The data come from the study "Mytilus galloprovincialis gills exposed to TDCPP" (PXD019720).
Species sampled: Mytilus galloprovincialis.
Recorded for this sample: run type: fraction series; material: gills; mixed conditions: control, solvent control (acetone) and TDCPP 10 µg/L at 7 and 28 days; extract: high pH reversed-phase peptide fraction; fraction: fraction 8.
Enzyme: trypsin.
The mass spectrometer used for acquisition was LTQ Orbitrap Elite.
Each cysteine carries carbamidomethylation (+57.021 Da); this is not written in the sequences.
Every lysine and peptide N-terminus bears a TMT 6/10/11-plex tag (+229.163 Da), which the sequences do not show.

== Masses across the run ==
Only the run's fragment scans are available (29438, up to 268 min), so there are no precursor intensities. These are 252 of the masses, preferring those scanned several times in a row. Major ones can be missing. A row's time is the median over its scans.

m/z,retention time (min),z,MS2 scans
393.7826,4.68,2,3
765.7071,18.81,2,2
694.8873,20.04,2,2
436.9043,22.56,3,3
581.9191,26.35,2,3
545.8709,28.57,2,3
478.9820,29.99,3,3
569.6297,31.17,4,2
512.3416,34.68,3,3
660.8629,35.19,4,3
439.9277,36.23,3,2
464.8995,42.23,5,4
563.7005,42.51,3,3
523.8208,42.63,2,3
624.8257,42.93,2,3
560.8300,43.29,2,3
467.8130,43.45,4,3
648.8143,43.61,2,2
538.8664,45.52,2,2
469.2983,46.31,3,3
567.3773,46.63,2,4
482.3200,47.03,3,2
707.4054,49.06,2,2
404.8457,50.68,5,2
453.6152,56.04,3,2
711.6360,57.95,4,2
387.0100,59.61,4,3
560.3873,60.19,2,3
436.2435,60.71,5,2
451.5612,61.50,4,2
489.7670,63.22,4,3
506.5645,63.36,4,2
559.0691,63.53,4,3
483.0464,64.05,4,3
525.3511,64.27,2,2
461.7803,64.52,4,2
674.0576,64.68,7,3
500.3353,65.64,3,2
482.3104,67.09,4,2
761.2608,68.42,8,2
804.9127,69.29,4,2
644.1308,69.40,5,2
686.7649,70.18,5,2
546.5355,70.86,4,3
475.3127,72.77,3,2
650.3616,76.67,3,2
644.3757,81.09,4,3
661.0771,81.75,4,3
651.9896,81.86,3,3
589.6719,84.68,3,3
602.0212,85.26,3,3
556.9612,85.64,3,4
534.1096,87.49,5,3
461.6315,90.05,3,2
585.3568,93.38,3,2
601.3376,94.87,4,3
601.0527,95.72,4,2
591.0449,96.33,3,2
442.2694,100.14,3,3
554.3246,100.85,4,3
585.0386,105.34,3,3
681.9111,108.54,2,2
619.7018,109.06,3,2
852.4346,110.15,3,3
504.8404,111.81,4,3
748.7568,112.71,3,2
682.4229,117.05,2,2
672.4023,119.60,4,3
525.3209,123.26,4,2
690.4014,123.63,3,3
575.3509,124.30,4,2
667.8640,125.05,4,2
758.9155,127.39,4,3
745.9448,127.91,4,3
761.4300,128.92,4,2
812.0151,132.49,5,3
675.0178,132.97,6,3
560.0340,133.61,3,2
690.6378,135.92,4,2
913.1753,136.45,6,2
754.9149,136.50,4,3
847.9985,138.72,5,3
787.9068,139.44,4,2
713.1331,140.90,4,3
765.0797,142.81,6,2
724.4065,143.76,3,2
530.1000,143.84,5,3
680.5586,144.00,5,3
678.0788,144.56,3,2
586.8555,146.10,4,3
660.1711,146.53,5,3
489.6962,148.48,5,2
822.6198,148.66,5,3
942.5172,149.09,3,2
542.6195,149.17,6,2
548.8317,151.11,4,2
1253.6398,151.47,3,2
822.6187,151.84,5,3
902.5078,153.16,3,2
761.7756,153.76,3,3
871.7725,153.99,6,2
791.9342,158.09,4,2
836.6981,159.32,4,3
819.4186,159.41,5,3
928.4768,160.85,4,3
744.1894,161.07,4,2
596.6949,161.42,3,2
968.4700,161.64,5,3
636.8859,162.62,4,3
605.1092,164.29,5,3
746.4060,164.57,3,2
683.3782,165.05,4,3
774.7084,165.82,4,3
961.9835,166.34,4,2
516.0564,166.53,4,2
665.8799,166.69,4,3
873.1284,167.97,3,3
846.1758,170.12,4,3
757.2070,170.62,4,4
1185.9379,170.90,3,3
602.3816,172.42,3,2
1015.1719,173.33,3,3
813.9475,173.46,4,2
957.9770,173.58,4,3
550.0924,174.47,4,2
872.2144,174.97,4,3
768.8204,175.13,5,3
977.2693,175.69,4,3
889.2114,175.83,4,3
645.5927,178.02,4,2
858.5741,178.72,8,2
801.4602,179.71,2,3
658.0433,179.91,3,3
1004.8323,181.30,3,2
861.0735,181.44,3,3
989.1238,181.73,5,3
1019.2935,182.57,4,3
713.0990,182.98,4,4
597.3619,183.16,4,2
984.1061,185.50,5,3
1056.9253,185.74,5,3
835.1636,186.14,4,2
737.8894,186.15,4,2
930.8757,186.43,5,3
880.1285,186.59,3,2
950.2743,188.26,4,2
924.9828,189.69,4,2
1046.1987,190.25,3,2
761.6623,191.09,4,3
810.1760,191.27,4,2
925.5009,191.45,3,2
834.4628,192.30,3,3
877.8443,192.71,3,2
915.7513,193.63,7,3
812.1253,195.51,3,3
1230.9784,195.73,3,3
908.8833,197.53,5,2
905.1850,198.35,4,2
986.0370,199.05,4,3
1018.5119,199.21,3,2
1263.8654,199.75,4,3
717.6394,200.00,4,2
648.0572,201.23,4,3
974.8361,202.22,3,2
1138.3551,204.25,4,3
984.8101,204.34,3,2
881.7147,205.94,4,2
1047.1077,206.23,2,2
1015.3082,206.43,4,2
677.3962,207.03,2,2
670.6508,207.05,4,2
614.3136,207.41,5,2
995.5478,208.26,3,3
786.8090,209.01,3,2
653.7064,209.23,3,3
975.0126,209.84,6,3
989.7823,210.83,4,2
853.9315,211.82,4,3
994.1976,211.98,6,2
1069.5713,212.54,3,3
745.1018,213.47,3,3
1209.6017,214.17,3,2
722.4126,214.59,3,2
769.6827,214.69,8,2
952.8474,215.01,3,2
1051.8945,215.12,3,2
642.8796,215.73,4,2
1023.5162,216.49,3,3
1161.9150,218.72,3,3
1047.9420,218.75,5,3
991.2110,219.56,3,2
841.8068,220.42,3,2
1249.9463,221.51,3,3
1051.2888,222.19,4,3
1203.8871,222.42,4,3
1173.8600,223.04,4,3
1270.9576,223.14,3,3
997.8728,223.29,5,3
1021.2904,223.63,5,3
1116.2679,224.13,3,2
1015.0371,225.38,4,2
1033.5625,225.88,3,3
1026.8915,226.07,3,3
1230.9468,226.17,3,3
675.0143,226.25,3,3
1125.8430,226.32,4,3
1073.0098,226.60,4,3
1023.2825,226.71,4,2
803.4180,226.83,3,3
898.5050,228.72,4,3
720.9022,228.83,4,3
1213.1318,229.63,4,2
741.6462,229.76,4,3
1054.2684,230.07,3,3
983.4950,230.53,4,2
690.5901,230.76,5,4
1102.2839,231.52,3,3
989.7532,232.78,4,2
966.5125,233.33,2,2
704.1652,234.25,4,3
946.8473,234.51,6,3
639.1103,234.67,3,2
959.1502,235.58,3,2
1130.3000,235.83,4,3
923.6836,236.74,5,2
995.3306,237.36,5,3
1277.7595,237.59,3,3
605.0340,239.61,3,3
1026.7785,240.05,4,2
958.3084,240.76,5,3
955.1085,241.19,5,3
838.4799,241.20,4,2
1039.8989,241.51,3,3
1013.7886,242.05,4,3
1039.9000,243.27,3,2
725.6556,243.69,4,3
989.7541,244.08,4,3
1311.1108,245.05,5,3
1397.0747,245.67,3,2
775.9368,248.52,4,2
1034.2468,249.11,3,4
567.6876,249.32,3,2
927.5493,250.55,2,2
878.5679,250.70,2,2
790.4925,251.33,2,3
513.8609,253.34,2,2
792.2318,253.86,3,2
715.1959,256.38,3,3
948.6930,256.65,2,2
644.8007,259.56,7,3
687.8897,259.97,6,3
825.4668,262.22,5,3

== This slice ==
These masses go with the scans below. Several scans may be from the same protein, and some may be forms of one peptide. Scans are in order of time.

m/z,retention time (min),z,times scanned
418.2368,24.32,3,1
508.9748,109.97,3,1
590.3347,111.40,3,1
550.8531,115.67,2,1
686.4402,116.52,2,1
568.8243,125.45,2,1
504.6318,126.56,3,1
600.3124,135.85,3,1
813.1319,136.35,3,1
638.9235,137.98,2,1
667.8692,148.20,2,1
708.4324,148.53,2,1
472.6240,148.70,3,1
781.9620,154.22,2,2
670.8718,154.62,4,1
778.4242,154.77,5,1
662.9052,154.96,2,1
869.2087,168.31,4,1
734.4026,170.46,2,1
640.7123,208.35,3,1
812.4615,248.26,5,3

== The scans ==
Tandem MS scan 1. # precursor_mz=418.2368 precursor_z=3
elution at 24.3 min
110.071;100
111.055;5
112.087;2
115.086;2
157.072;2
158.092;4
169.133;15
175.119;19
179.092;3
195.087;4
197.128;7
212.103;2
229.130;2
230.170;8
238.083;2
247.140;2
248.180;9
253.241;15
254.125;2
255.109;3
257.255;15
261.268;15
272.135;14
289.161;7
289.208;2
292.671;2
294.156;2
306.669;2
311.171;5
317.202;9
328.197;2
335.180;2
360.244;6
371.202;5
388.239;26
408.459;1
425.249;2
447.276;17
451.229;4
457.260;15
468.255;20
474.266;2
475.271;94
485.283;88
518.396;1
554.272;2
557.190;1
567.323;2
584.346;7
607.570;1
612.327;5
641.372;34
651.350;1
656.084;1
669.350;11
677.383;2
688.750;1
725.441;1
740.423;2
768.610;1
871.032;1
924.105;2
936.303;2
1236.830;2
Assignments: 110.071 [Imm-H] | 112.087 [Imm-R-NH3] | 158.092 [y1-NH3] | 169.133 [VP-CO internal] | 175.119 [y1] | 195.087 [HG internal] | 197.128 [VP internal] | 230.170 [intact tag] | 272.135 [y2-NH3] | 289.161 [y2] | 289.208 [a1] | 294.156 [HGV internal] | 306.669 [b4++] | 311.171 [PVN internal] | 317.202 [b1] | 335.180 [b5++] | 360.244 [a2] | 371.202 [y3-NH3] | 388.239 [b2] | 447.276 [a3] | 457.260 [b3-H2O] | 468.255 [y4-NH3] | 475.271 [b3] | 485.283 [y4] | 567.323 [y5-NH3] | 584.346 [y5] | 612.327 [b4] | 641.372 [y6] | 669.350 [b5]
Putative peptide: SASHGVPVNR
Confidence: 0.99
Source protein: SAM domain-containing protein (MGAL_10B024937, A0A8B6DPV0)

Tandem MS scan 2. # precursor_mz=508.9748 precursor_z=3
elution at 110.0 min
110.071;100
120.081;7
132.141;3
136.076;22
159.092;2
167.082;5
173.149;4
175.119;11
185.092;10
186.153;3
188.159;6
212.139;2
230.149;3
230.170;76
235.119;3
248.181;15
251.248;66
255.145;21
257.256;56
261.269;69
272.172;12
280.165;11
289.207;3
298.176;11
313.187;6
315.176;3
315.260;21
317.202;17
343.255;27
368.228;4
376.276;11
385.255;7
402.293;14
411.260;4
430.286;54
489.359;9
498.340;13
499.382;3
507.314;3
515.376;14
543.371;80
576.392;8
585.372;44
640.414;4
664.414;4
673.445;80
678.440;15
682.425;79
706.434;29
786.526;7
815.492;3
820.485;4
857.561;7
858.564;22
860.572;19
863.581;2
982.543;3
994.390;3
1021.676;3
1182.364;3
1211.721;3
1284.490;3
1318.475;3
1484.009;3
Assignments: 110.071 [Imm-H] | 136.076 [Imm-Y] | 167.082 [PS-H2O internal] | 175.119 [y1] | 185.092 [PS internal] | 230.170 [intact tag] | 235.119 [HP internal] | 255.145 [y2-NH3] | 272.172 [y2] | 280.165 [PSI-H2O internal] | 289.207 [a1] | 298.176 [PSI internal] | 317.202 [b1] | 368.228 [y3-NH3] | 385.255 [y3] | 402.293 [a2] | 411.260 [PSIL internal] | 430.286 [b2] | 498.340 [y4] | 515.376 [a3] | 543.371 [b3] | 585.372 [y5] | 664.414 [y6-H2O] | 678.440 [a4] | 682.425 [y6] | 706.434 [b4] | 982.543 [y8]
Putative peptide: SIIYHPSILPR
Confidence: 0.99
Source protein: Formyltetrahydrofolate dehydrogenase (MGAL_10B092201A, A0A8B6EX80)

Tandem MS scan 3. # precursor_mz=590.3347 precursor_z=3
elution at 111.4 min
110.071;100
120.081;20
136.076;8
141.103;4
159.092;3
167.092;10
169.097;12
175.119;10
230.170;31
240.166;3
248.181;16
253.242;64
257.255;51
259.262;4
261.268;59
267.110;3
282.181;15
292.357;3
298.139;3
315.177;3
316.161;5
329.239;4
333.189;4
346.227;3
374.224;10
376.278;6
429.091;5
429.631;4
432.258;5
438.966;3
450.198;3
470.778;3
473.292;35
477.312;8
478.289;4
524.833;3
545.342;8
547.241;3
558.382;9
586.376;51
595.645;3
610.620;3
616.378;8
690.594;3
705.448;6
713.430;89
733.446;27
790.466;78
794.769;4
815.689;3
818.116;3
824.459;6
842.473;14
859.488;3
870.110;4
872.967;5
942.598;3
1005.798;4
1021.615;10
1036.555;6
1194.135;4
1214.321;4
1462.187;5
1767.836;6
Assignments: 110.071 [Imm-H] | 120.081 [Imm-F] | 141.103 [PA-CO internal] | 169.097 [PA internal] | 175.119 [y1] | 230.170 [intact tag] | 267.110 [HE internal] | 282.181 [PAI internal] | 298.139 [EPA internal] | 315.177 [y3-H2O] | 316.161 [y3-NH3] | 333.189 [y3] | 346.227 [a2] | 374.224 [b2] | 432.258 [y4] | 473.292 [b3] | 545.342 [y5] | 558.382 [a4] | 586.376 [b4] | 616.378 [y6] | 705.448 [a5] | 713.430 [y7] | 733.446 [b5] | 790.466 [b6] | 824.459 [y8-H2O] | 842.473 [y8] | 1036.555 [y10]
Putative peptide: GSVIFGHEPAIVTGR
Confidence: 0.99
Source protein: HSPA12A (HSPA12A, G9G140)

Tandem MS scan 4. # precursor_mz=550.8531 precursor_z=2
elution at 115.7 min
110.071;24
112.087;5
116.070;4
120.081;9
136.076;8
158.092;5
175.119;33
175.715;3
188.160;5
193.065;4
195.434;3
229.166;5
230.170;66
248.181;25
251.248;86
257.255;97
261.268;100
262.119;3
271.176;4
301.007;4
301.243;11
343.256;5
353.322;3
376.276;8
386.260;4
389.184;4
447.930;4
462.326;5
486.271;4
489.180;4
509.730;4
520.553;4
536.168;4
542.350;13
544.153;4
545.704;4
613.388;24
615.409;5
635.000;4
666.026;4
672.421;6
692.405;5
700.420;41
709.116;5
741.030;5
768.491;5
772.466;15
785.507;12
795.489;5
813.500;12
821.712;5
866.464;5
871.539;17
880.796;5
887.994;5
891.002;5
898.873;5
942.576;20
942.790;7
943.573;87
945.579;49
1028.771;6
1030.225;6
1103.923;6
Assignments: 112.087 [Imm-R-NH3] | 158.092 [y1-NH3] | 175.119 [y1] | 230.170 [intact tag] | 271.176 [y2-NH3] | 301.243 [a1] | 386.260 [b2] | 542.350 [b4] | 613.388 [b5] | 672.421 [a6] | 700.420 [b6] | 772.466 [y8] | 785.507 [a7] | 795.489 [b7-H2O] | 813.500 [b7]
Putative peptide: VGGVASLIR
Confidence: 0.99
Source protein: Carboxypeptidase Q (MGAL_10B078938, A0A8B6G952)

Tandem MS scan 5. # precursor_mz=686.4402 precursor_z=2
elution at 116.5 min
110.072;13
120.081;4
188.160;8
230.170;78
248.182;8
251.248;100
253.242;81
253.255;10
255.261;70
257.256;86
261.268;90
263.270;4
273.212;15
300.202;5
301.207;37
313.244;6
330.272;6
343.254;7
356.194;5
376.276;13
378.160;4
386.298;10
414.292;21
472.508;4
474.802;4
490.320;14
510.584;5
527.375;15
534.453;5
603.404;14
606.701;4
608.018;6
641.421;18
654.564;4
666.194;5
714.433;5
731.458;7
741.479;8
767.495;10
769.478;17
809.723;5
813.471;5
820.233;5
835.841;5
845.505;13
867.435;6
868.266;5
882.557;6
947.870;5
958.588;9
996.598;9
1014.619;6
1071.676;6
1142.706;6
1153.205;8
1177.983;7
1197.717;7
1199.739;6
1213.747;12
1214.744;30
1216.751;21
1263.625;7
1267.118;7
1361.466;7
Assignments: 230.170 [intact tag] | 343.254 [b1] | 376.276 [y1] | 386.298 [a2] | 414.292 [b2] | 527.375 [b3] | 603.404 [y3] | 641.421 [b4] | 714.433 [y4-NH3] | 731.458 [y4] | 741.479 [a5] | 769.478 [b5] | 845.505 [y5] | 958.588 [y6] | 996.598 [b7]
Putative peptide: IAINQVQK
Confidence: 0.55
Could also be: IAINVQQK (0.05); other (0.40)

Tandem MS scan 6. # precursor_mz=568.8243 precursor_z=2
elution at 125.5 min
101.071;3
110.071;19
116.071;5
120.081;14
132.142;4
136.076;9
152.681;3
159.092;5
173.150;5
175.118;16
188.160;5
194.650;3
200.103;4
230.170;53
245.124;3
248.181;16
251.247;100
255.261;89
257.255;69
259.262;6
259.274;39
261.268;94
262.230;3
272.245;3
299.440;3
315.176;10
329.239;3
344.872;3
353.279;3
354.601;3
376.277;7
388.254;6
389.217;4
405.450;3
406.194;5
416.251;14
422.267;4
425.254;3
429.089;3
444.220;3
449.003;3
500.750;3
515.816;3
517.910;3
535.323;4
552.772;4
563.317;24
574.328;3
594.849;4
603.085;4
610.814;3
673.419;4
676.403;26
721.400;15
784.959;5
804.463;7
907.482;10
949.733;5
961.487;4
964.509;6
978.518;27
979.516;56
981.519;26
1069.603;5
Assignments: 101.071 [Imm-Q] | 120.081 [Imm-F] | 159.092 [Imm-W] | 175.118 [y1] | 230.170 [intact tag] | 245.124 [y2-NH3] | 315.176 [y3-H2O] | 388.254 [a1] | 416.251 [b1] | 444.220 [y4-NH3] | 535.323 [a2] | 563.317 [b2] | 574.328 [y5] | 676.403 [b3] | 721.400 [y6] | 804.463 [b4]
Putative peptide: WFIQASR
Confidence: 0.98
Source protein: Wolfamin (MGAL_10B060138, A0A8B6EXV9)

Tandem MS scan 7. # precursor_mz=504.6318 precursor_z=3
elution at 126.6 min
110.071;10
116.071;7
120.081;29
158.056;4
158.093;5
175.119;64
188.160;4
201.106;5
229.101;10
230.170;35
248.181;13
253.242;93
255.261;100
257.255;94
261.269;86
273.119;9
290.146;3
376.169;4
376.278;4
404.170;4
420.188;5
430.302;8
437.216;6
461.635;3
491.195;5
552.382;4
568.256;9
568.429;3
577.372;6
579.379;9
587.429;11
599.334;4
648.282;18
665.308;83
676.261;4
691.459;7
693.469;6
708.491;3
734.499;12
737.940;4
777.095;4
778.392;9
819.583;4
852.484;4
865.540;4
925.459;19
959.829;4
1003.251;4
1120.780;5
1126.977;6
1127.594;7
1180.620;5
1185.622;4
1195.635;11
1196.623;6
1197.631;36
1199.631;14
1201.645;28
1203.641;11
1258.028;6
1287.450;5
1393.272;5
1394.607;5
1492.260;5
Assignments: 120.081 [Imm-F] | 158.093 [y1-NH3] | 175.119 [y1] | 230.170 [intact tag] | 273.119 [y2-NH3] | 290.146 [y2] | 376.169 [PMF internal] | 420.188 [y3-NH3] | 437.216 [y3] | 491.195 [PMFD internal] | 568.256 [y4] | 587.429 [b1] | 648.282 [y5-NH3] | 665.308 [y5] | 734.499 [b2] | 778.392 [y6] | 819.583 [a3] | 925.459 [y7]
Putative peptide: KFIPMFDR
Confidence: 0.99
Source protein: 10 kDa heat shock protein, mitochondrial (MGAL_10B046844, A0A8B6GRZ3)

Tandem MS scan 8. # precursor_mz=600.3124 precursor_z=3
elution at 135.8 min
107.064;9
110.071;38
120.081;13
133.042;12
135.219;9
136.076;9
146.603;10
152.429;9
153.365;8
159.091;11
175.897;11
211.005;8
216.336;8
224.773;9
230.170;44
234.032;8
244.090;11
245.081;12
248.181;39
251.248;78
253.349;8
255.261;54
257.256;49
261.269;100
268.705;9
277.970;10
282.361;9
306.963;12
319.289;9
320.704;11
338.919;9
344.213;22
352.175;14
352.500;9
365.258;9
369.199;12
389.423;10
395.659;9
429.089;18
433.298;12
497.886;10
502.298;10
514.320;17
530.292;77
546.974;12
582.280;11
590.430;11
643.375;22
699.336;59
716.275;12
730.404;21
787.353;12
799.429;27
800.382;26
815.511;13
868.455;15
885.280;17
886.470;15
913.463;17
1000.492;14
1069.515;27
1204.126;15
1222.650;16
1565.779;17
Assignments: 110.071 [Imm-H] | 133.042 [Imm-C(cam)] | 159.091 [Imm-W] | 230.170 [intact tag] | 344.213 [b1] | 352.175 [y3-NH3] | 369.199 [y3] | 502.298 [a2] | 530.292 [b2] | 643.375 [b3] | 699.336 [y6] | 730.404 [b4] | 799.429 [b5] | 800.382 [y7] | 868.455 [b6-H2O] | 886.470 [b6] | 913.463 [y8] | 1000.492 [y9] | 1069.515 [y10]
Putative peptide: NWLSS(-18.01)SLTGLCGHR
Confidence: 0.85
Could also be: other (0.15)
Source protein: Protein disulfide-isomerase (MGAL_10B041861, A0A8B6G1S8)

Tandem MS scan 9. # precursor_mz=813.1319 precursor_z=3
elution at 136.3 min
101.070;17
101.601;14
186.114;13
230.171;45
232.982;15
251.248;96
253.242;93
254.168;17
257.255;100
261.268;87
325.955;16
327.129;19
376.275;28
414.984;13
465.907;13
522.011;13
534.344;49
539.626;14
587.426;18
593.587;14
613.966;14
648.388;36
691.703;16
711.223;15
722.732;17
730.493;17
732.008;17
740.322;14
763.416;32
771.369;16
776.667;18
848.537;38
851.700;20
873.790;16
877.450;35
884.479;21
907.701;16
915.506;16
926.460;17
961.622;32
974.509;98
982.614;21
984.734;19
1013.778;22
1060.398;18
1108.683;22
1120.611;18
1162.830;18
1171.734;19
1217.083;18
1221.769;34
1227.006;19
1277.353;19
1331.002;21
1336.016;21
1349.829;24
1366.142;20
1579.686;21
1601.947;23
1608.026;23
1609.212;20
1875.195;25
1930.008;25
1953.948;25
Assignments: 101.070 [Imm-Q] | 230.171 [intact tag] | 327.129 [PND internal] | 376.275 [y1] | 534.344 [y3] | 587.426 [b1] | 648.388 [y4] | 763.416 [y5] | 848.537 [b3] | 877.450 [y6] | 961.622 [b4] | 974.509 [y7] | 1108.683 [b5] | 1221.769 [b6] | 1349.829 [b7]
Putative peptide: KFNLFLQNPNDNGTK
Confidence: 0.99
Source protein: CLIC N-terminal domain-containing protein (MGAL_10B092320A, A0A8B6C045)

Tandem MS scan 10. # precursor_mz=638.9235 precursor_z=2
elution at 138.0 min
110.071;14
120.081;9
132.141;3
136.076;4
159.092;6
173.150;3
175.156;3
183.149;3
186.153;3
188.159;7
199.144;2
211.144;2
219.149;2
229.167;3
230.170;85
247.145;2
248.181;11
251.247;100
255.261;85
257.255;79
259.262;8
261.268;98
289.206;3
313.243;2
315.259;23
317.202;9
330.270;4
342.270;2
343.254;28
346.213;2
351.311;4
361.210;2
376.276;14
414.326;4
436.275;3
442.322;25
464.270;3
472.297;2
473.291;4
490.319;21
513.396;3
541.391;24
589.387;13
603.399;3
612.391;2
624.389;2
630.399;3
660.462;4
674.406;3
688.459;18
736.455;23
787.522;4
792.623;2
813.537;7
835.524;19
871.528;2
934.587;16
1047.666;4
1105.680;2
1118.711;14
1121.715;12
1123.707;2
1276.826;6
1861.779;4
Assignments: 120.081 [Imm-F] | 230.170 [intact tag] | 315.259 [a1] | 343.254 [b1] | 346.213 [VVF internal] | 376.276 [y1] | 414.326 [a2] | 442.322 [b2] | 473.291 [y2-NH3] | 490.319 [y2] | 513.396 [a3] | 541.391 [b3] | 589.387 [y3] | 660.462 [a4] | 688.459 [b4] | 736.455 [y4] | 787.522 [b5] | 835.524 [y5] | 934.587 [y6]
Putative peptide: IVVFVNK
Confidence: 0.99
Source protein: Elongation factor Tu, mitochondrial (MGAL_10B052720, A0A8B6EGY0)

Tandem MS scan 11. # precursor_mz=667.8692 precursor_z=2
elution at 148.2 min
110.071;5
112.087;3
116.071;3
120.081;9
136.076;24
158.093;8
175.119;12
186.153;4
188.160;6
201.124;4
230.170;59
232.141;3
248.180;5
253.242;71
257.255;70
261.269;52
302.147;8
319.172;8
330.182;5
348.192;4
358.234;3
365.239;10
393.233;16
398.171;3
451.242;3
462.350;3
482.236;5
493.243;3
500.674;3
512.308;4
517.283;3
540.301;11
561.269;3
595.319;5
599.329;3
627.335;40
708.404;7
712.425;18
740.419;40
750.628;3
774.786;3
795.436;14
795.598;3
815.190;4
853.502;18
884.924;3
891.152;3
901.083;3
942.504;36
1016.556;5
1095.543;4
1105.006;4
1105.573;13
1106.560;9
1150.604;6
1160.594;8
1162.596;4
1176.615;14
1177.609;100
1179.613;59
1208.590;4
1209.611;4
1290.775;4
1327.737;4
Assignments: 112.087 [Imm-R-NH3] | 120.081 [Imm-F] | 136.076 [Imm-Y] | 158.093 [y1-NH3] | 175.119 [y1] | 230.170 [intact tag] | 232.141 [y2] | 302.147 [y3-NH3] | 319.172 [y3] | 330.182 [FSI-H2O internal] | 348.192 [FSI internal] | 365.239 [a1] | 393.233 [b1] | 482.236 [y4] | 512.308 [a2] | 540.301 [b2] | 595.319 [y5] | 627.335 [b3] | 708.404 [y6] | 712.425 [a4] | 740.419 [b4] | 795.436 [y7] | 853.502 [b5] | 942.504 [y8] | 1016.556 [b6]
Putative peptide: YFSIIYSGR
Confidence: 0.99
Source protein: Uncharacterized protein (MGAL_10B067132, A0A8B6CJ24)

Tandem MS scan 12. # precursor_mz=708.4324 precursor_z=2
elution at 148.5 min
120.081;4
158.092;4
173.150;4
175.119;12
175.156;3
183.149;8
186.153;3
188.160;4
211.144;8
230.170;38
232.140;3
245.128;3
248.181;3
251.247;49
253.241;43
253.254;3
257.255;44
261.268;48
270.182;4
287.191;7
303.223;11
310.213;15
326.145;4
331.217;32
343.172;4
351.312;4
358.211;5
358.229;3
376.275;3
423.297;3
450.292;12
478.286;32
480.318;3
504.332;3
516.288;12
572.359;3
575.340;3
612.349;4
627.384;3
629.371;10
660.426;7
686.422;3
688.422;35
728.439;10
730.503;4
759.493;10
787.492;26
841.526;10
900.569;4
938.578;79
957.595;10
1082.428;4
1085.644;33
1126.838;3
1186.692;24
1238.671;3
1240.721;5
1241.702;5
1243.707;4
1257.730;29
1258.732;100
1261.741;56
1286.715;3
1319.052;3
Assignments: 120.081 [Imm-F] | 158.092 [y1-NH3] | 175.119 [y1] | 230.170 [intact tag] | 232.140 [y2] | 270.182 [VIG internal] | 303.223 [a1] | 310.213 [PIV internal] | 331.217 [b1] | 343.172 [y3-NH3] | 358.211 [FPI internal] | 423.297 [PIVI internal] | 450.292 [a2] | 478.286 [b2] | 480.318 [PIVIG internal] | 516.288 [y5] | 575.340 [b3] | 612.349 [y6-NH3] | 629.371 [y6] | 660.426 [a4] | 688.422 [b4] | 728.439 [y7] | 759.493 [a5] | 787.492 [b5] | 841.526 [y8] | 900.569 [b6] | 938.578 [y9] | 957.595 [b7] | 1085.644 [y10]
Putative peptide: TFPIVIGVQGR
Confidence: 0.99
Source protein: CLIC N-terminal domain-containing protein (MGAL_10B092320A, A0A8B6C045)

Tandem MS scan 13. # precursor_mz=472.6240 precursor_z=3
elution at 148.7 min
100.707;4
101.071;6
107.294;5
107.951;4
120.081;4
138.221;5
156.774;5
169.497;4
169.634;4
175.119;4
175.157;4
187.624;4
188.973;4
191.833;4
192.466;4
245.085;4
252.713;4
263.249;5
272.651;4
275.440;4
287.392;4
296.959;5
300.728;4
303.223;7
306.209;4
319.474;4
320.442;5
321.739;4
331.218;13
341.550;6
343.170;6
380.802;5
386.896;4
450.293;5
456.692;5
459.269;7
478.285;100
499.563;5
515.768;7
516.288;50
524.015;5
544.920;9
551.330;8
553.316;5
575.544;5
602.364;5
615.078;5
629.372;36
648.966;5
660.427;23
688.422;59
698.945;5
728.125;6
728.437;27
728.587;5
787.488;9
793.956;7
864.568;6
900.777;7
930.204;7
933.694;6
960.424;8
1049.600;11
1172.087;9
Same neutral mass as scan 12, at another charge and at about the same time. Recurring here: scan 12's b1, b2, b4, b5, y1, y5, y6 and y7.
Assignments: 101.071 [Imm-Q] | 120.081 [Imm-F] | 175.119 [y1] | 303.223 [a1] | 331.218 [b1] | 343.170 [y3-NH3] | 450.293 [a2] | 459.269 [y4] | 478.285 [b2] | 516.288 [y5] | 629.372 [y6] | 660.427 [a4] | 688.422 [b4] | 728.437 [y7] | 787.488 [b5]
Putative peptide: TFPIVIGVQGR
Confidence: 0.99
Source protein: CLIC N-terminal domain-containing protein (MGAL_10B092320A, A0A8B6C045)

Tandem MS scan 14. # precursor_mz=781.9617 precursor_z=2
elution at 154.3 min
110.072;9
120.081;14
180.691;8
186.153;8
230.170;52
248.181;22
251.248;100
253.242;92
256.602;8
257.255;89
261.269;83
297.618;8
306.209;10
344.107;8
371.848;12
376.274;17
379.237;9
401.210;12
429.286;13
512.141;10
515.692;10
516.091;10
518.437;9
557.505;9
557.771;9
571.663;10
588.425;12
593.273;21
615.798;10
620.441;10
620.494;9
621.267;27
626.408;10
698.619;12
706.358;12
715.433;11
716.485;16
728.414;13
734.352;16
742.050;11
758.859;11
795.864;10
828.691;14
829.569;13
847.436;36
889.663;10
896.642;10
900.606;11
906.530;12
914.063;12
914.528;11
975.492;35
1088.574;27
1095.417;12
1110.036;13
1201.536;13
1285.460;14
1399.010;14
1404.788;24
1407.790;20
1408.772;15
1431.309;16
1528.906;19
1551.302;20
Assignments: 230.170 [intact tag] | 376.274 [y1] | 588.425 [y3] | 593.273 [a3] | 621.267 [b3] | 706.358 [a4] | 716.485 [y4] | 734.352 [b4] | 829.569 [y5] | 847.436 [b5] | 975.492 [b6] | 1088.574 [b7]
Putative peptide: ACCILQLVK
Confidence: 0.99
Source protein: AP-3 complex subunit delta (MGAL_10B013723, A0A8B6GT04)

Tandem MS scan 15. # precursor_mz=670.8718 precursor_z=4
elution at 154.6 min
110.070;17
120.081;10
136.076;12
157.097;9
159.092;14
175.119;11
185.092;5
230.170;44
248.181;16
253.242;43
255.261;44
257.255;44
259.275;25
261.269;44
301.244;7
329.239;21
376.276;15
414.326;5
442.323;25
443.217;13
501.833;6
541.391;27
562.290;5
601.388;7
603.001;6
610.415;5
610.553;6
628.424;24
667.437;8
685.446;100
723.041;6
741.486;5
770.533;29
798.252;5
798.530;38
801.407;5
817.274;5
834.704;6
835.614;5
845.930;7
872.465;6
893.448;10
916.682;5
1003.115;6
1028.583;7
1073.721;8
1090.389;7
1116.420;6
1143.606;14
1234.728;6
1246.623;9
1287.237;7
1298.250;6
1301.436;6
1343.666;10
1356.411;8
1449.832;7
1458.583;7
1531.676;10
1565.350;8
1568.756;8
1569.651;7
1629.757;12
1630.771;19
Assignments: 110.070 [Imm-H] | 159.092 [Imm-W] | 175.119 [y1] | 230.170 [intact tag] | 301.244 [a1] | 329.239 [b1] | 414.326 [a2] | 442.323 [b2] | 443.217 [y3] | 541.391 [b3] | 610.415 [b4-H2O] | 628.424 [b4] | 667.437 [b5-H2O] | 685.446 [b5] | 770.533 [a6] | 798.530 [b6] | 801.407 [y11++] | 893.448 [y13++] | 1028.583 [y6] | 1143.606 [y7]
Putative peptide: VLVSGLPPSGSWQDLKDHMR
Confidence: 0.99
Source protein: Splicing factor, arginine/serine-rich 1/9 (MGAL_10B015778, A0A8B6C5Q8)

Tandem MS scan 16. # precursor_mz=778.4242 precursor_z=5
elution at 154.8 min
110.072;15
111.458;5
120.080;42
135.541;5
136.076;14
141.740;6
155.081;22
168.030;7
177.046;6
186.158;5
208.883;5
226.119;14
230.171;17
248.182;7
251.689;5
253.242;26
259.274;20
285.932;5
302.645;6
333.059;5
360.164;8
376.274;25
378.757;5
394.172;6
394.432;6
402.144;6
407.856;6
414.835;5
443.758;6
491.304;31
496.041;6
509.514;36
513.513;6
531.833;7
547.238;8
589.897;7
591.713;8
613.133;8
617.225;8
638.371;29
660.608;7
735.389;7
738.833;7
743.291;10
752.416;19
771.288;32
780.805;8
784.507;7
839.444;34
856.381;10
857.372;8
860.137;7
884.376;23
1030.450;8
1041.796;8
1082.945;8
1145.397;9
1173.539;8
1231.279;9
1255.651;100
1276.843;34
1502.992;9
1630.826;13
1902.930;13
Assignments: 110.072 [Imm-H] | 120.080 [Imm-F] | 136.076 [Imm-Y] | 155.081 [PG internal] | 226.119 [PGA internal] | 230.171 [intact tag] | 376.274 [y1] | 402.144 [PGCS internal] | 491.304 [y2] | 638.371 [y3] | 735.389 [y4-NH3] | 752.416 [y4] | 839.444 [y5] | 1255.651 [y9] | 1276.843 [b8]
Putative peptide: GKHVILAVPGAFTPGCSMTHLPGYVSNFDK
Confidence: 0.60
Could also be: other (0.40)
Source protein: Peroxiredoxin-5 (MGAL_10B088510, A0A8B6GKK6), if the peptide is right

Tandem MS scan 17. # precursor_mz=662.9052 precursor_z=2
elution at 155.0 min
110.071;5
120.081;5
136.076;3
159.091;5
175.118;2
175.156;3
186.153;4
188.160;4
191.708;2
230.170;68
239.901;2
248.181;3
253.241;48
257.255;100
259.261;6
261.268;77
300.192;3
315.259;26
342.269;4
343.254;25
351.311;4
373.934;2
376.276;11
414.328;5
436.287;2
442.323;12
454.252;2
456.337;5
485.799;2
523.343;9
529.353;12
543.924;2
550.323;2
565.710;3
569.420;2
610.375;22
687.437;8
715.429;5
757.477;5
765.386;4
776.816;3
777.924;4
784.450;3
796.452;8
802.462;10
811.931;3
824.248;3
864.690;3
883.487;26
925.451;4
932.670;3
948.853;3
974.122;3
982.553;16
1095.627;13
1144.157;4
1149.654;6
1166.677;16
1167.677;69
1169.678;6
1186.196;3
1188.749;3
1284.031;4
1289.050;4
Assignments: 120.081 [Imm-F] | 159.091 [Imm-W] | 230.170 [intact tag] | 315.259 [a1] | 343.254 [b1] | 376.276 [y1] | 414.328 [a2] | 442.323 [b2] | 523.343 [y2] | 529.353 [b3] | 610.375 [y3] | 687.437 [a4] | 715.429 [b4] | 784.450 [b5-H2O] | 796.452 [y4] | 802.462 [b5] | 883.487 [y5] | 982.553 [y6]
Putative peptide: IVSWSFK
Confidence: 0.99
Source protein: Uncharacterized protein (MGAL_10B077408, A0A8B6H3J5)

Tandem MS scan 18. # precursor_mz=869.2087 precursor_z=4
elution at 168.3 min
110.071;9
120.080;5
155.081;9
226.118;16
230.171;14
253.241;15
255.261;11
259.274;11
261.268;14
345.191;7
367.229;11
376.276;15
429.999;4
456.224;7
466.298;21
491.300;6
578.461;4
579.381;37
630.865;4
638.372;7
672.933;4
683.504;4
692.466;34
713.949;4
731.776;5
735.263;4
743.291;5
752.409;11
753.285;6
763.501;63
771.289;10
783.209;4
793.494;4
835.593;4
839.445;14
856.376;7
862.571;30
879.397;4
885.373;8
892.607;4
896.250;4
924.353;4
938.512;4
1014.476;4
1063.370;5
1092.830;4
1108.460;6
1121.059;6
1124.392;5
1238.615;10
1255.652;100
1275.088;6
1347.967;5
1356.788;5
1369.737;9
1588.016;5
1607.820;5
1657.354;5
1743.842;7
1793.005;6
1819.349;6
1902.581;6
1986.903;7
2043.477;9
Assignments: 110.071 [Imm-H] | 120.080 [Imm-F] | 155.081 [PG internal] | 226.118 [PGA internal] | 230.171 [intact tag] | 367.229 [b1] | 376.276 [y1] | 466.298 [b2] | 491.300 [y2] | 579.381 [b3] | 638.372 [y3] | 692.466 [b4] | 752.409 [y4] | 763.501 [b5] | 839.445 [y5] | 862.571 [b6] | 938.512 [y6] | 1238.615 [y9-NH3] | 1255.652 [y9]
Putative peptide: HVILAVPGAFTPGCSMTHLPGYVSNFDK
Confidence: 0.90
Source protein: Peroxiredoxin-5 (MGAL_10B088510, A0A8B6GKK6)

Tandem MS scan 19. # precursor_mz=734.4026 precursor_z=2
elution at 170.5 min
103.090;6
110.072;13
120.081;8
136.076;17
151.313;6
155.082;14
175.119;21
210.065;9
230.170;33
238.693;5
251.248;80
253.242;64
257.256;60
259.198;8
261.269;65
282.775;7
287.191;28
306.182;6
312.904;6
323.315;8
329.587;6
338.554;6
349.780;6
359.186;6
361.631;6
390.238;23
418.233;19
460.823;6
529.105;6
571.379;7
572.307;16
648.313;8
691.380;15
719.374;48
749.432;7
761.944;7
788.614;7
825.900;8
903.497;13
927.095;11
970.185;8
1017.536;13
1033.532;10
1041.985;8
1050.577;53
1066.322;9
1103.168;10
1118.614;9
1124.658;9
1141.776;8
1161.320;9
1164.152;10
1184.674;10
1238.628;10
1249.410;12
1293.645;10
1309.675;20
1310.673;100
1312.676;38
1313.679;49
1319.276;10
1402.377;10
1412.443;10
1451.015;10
Assignments: 120.081 [Imm-F] | 136.076 [Imm-Y] | 175.119 [y1] | 230.170 [intact tag] | 259.198 [a1] | 287.191 [b1] | 390.238 [a2] | 418.233 [b2] | 572.307 [b4] | 691.380 [a5] | 719.374 [b5] | 749.432 [y6] | 903.497 [b7] | 1017.536 [b8] | 1050.577 [y9]
Putative peptide: GMPGFIANYLR
Confidence: 0.99
Source protein: Wolfamin (MGAL_10B060138, A0A8B6EXV9)

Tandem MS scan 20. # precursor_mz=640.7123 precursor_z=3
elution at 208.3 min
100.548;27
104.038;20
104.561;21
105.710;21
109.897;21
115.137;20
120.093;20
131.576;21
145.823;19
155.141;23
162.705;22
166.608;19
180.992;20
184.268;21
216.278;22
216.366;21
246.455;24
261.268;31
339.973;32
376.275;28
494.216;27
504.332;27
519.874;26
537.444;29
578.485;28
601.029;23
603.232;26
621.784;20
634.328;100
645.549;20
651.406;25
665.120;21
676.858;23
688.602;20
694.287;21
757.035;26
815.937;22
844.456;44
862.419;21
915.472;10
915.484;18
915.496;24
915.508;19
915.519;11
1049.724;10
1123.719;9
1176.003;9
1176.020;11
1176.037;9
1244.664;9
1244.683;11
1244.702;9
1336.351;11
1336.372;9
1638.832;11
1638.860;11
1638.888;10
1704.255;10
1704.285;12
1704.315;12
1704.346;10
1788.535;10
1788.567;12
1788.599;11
Assignments: 376.275 [y1] | 504.332 [y2] | 634.328 [b3] | 651.406 [y3] | 844.456 [b5] | 915.496 [b6]
Putative peptide: CLMPIAIQLFQK
Confidence: 0.99
Source protein: Arachidonate 5-lipoxygenase (MGAL_10B037563, A0A8B6EVT8)

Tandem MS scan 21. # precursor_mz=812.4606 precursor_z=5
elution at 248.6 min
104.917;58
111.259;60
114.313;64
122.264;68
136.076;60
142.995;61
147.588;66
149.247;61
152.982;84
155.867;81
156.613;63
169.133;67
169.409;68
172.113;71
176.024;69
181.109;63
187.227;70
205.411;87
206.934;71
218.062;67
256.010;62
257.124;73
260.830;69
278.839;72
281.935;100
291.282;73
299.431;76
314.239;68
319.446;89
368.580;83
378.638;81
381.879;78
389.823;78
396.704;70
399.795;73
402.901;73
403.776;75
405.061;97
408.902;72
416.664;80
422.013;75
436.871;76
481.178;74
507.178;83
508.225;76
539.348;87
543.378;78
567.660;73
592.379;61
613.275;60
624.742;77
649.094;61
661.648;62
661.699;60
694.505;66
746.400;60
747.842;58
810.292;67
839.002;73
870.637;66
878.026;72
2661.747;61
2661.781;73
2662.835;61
Assignments: none made
Putative peptide: no reliable match

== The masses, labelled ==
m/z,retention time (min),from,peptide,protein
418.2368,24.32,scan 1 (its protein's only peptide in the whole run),SASHGVPVNR,SAM domain-containing protein (A0A8B6DPV0) (rests on one peptide)
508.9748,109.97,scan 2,SIIYHPSILPR,Formyltetrahydrofolate dehydrogenase (A0A8B6EX80)
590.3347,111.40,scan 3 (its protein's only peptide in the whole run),GSVIFGHEPAIVTGR,HSPA12A (rests on one peptide)
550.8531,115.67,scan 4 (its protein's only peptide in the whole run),VGGVASLIR,Carboxypeptidase Q (A0A8B6G952) (rests on one peptide)
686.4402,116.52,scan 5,IAINQVQK (uncertain),-
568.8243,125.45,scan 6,WFIQASR,Wolfamin (A0A8B6EXV9)
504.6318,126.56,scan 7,KFIPMFDR,"10 kDa heat shock protein, mitochondrial (A0A8B6GRZ3)"
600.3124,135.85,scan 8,NWLSS(-18.01)SLTGLCGHR,Protein disulfide-isomerase (A0A8B6G1S8)
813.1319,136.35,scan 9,KFNLFLQNPNDNGTK,CLIC N-terminal domain-containing protein (A0A8B6C045)
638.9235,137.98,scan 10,IVVFVNK,"Elongation factor Tu, mitochondrial (A0A8B6EGY0)"
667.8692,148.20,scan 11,YFSIIYSGR,Uncharacterized protein (A0A8B6CJ24)
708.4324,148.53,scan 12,TFPIVIGVQGR,CLIC N-terminal domain-containing protein (A0A8B6C045)
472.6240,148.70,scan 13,TFPIVIGVQGR,CLIC N-terminal domain-containing protein (A0A8B6C045)
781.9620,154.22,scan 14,ACCILQLVK,AP-3 complex subunit delta (A0A8B6GT04)
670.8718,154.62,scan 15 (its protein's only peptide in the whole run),VLVSGLPPSGSWQDLKDHMR,"Splicing factor, arginine/serine-rich 1/9 (A0A8B6C5Q8) (rests on one peptide)"
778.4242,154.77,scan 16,GKHVILAVPGAFTPGCSMTHLPGYVSNFDK (uncertain),"Peroxiredoxin-5 (A0A8B6GKK6), if the peptide is right"
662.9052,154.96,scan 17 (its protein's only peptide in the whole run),IVSWSFK,Uncharacterized protein (A0A8B6H3J5) (rests on one peptide)
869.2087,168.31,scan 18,HVILAVPGAFTPGCSMTHLPGYVSNFDK,Peroxiredoxin-5 (A0A8B6GKK6)
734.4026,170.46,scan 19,GMPGFIANYLR,Wolfamin (A0A8B6EXV9)
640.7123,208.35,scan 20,CLMPIAIQLFQK,Arachidonate 5-lipoxygenase (A0A8B6EVT8)
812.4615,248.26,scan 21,unknown,-

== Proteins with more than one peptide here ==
- Scans 6 and 19: 2 peptides of Wolfamin (MGAL_10B060138, A0A8B6EXV9). These scans cover residues 55-61 and 625-635 of its 796 residues.
- Scans 9, 12 and 13: 2 peptides of CLIC N-terminal domain-containing protein (MGAL_10B092320A, A0A8B6C045). These scans cover residues 78-88 and 140-154 of its 278 residues.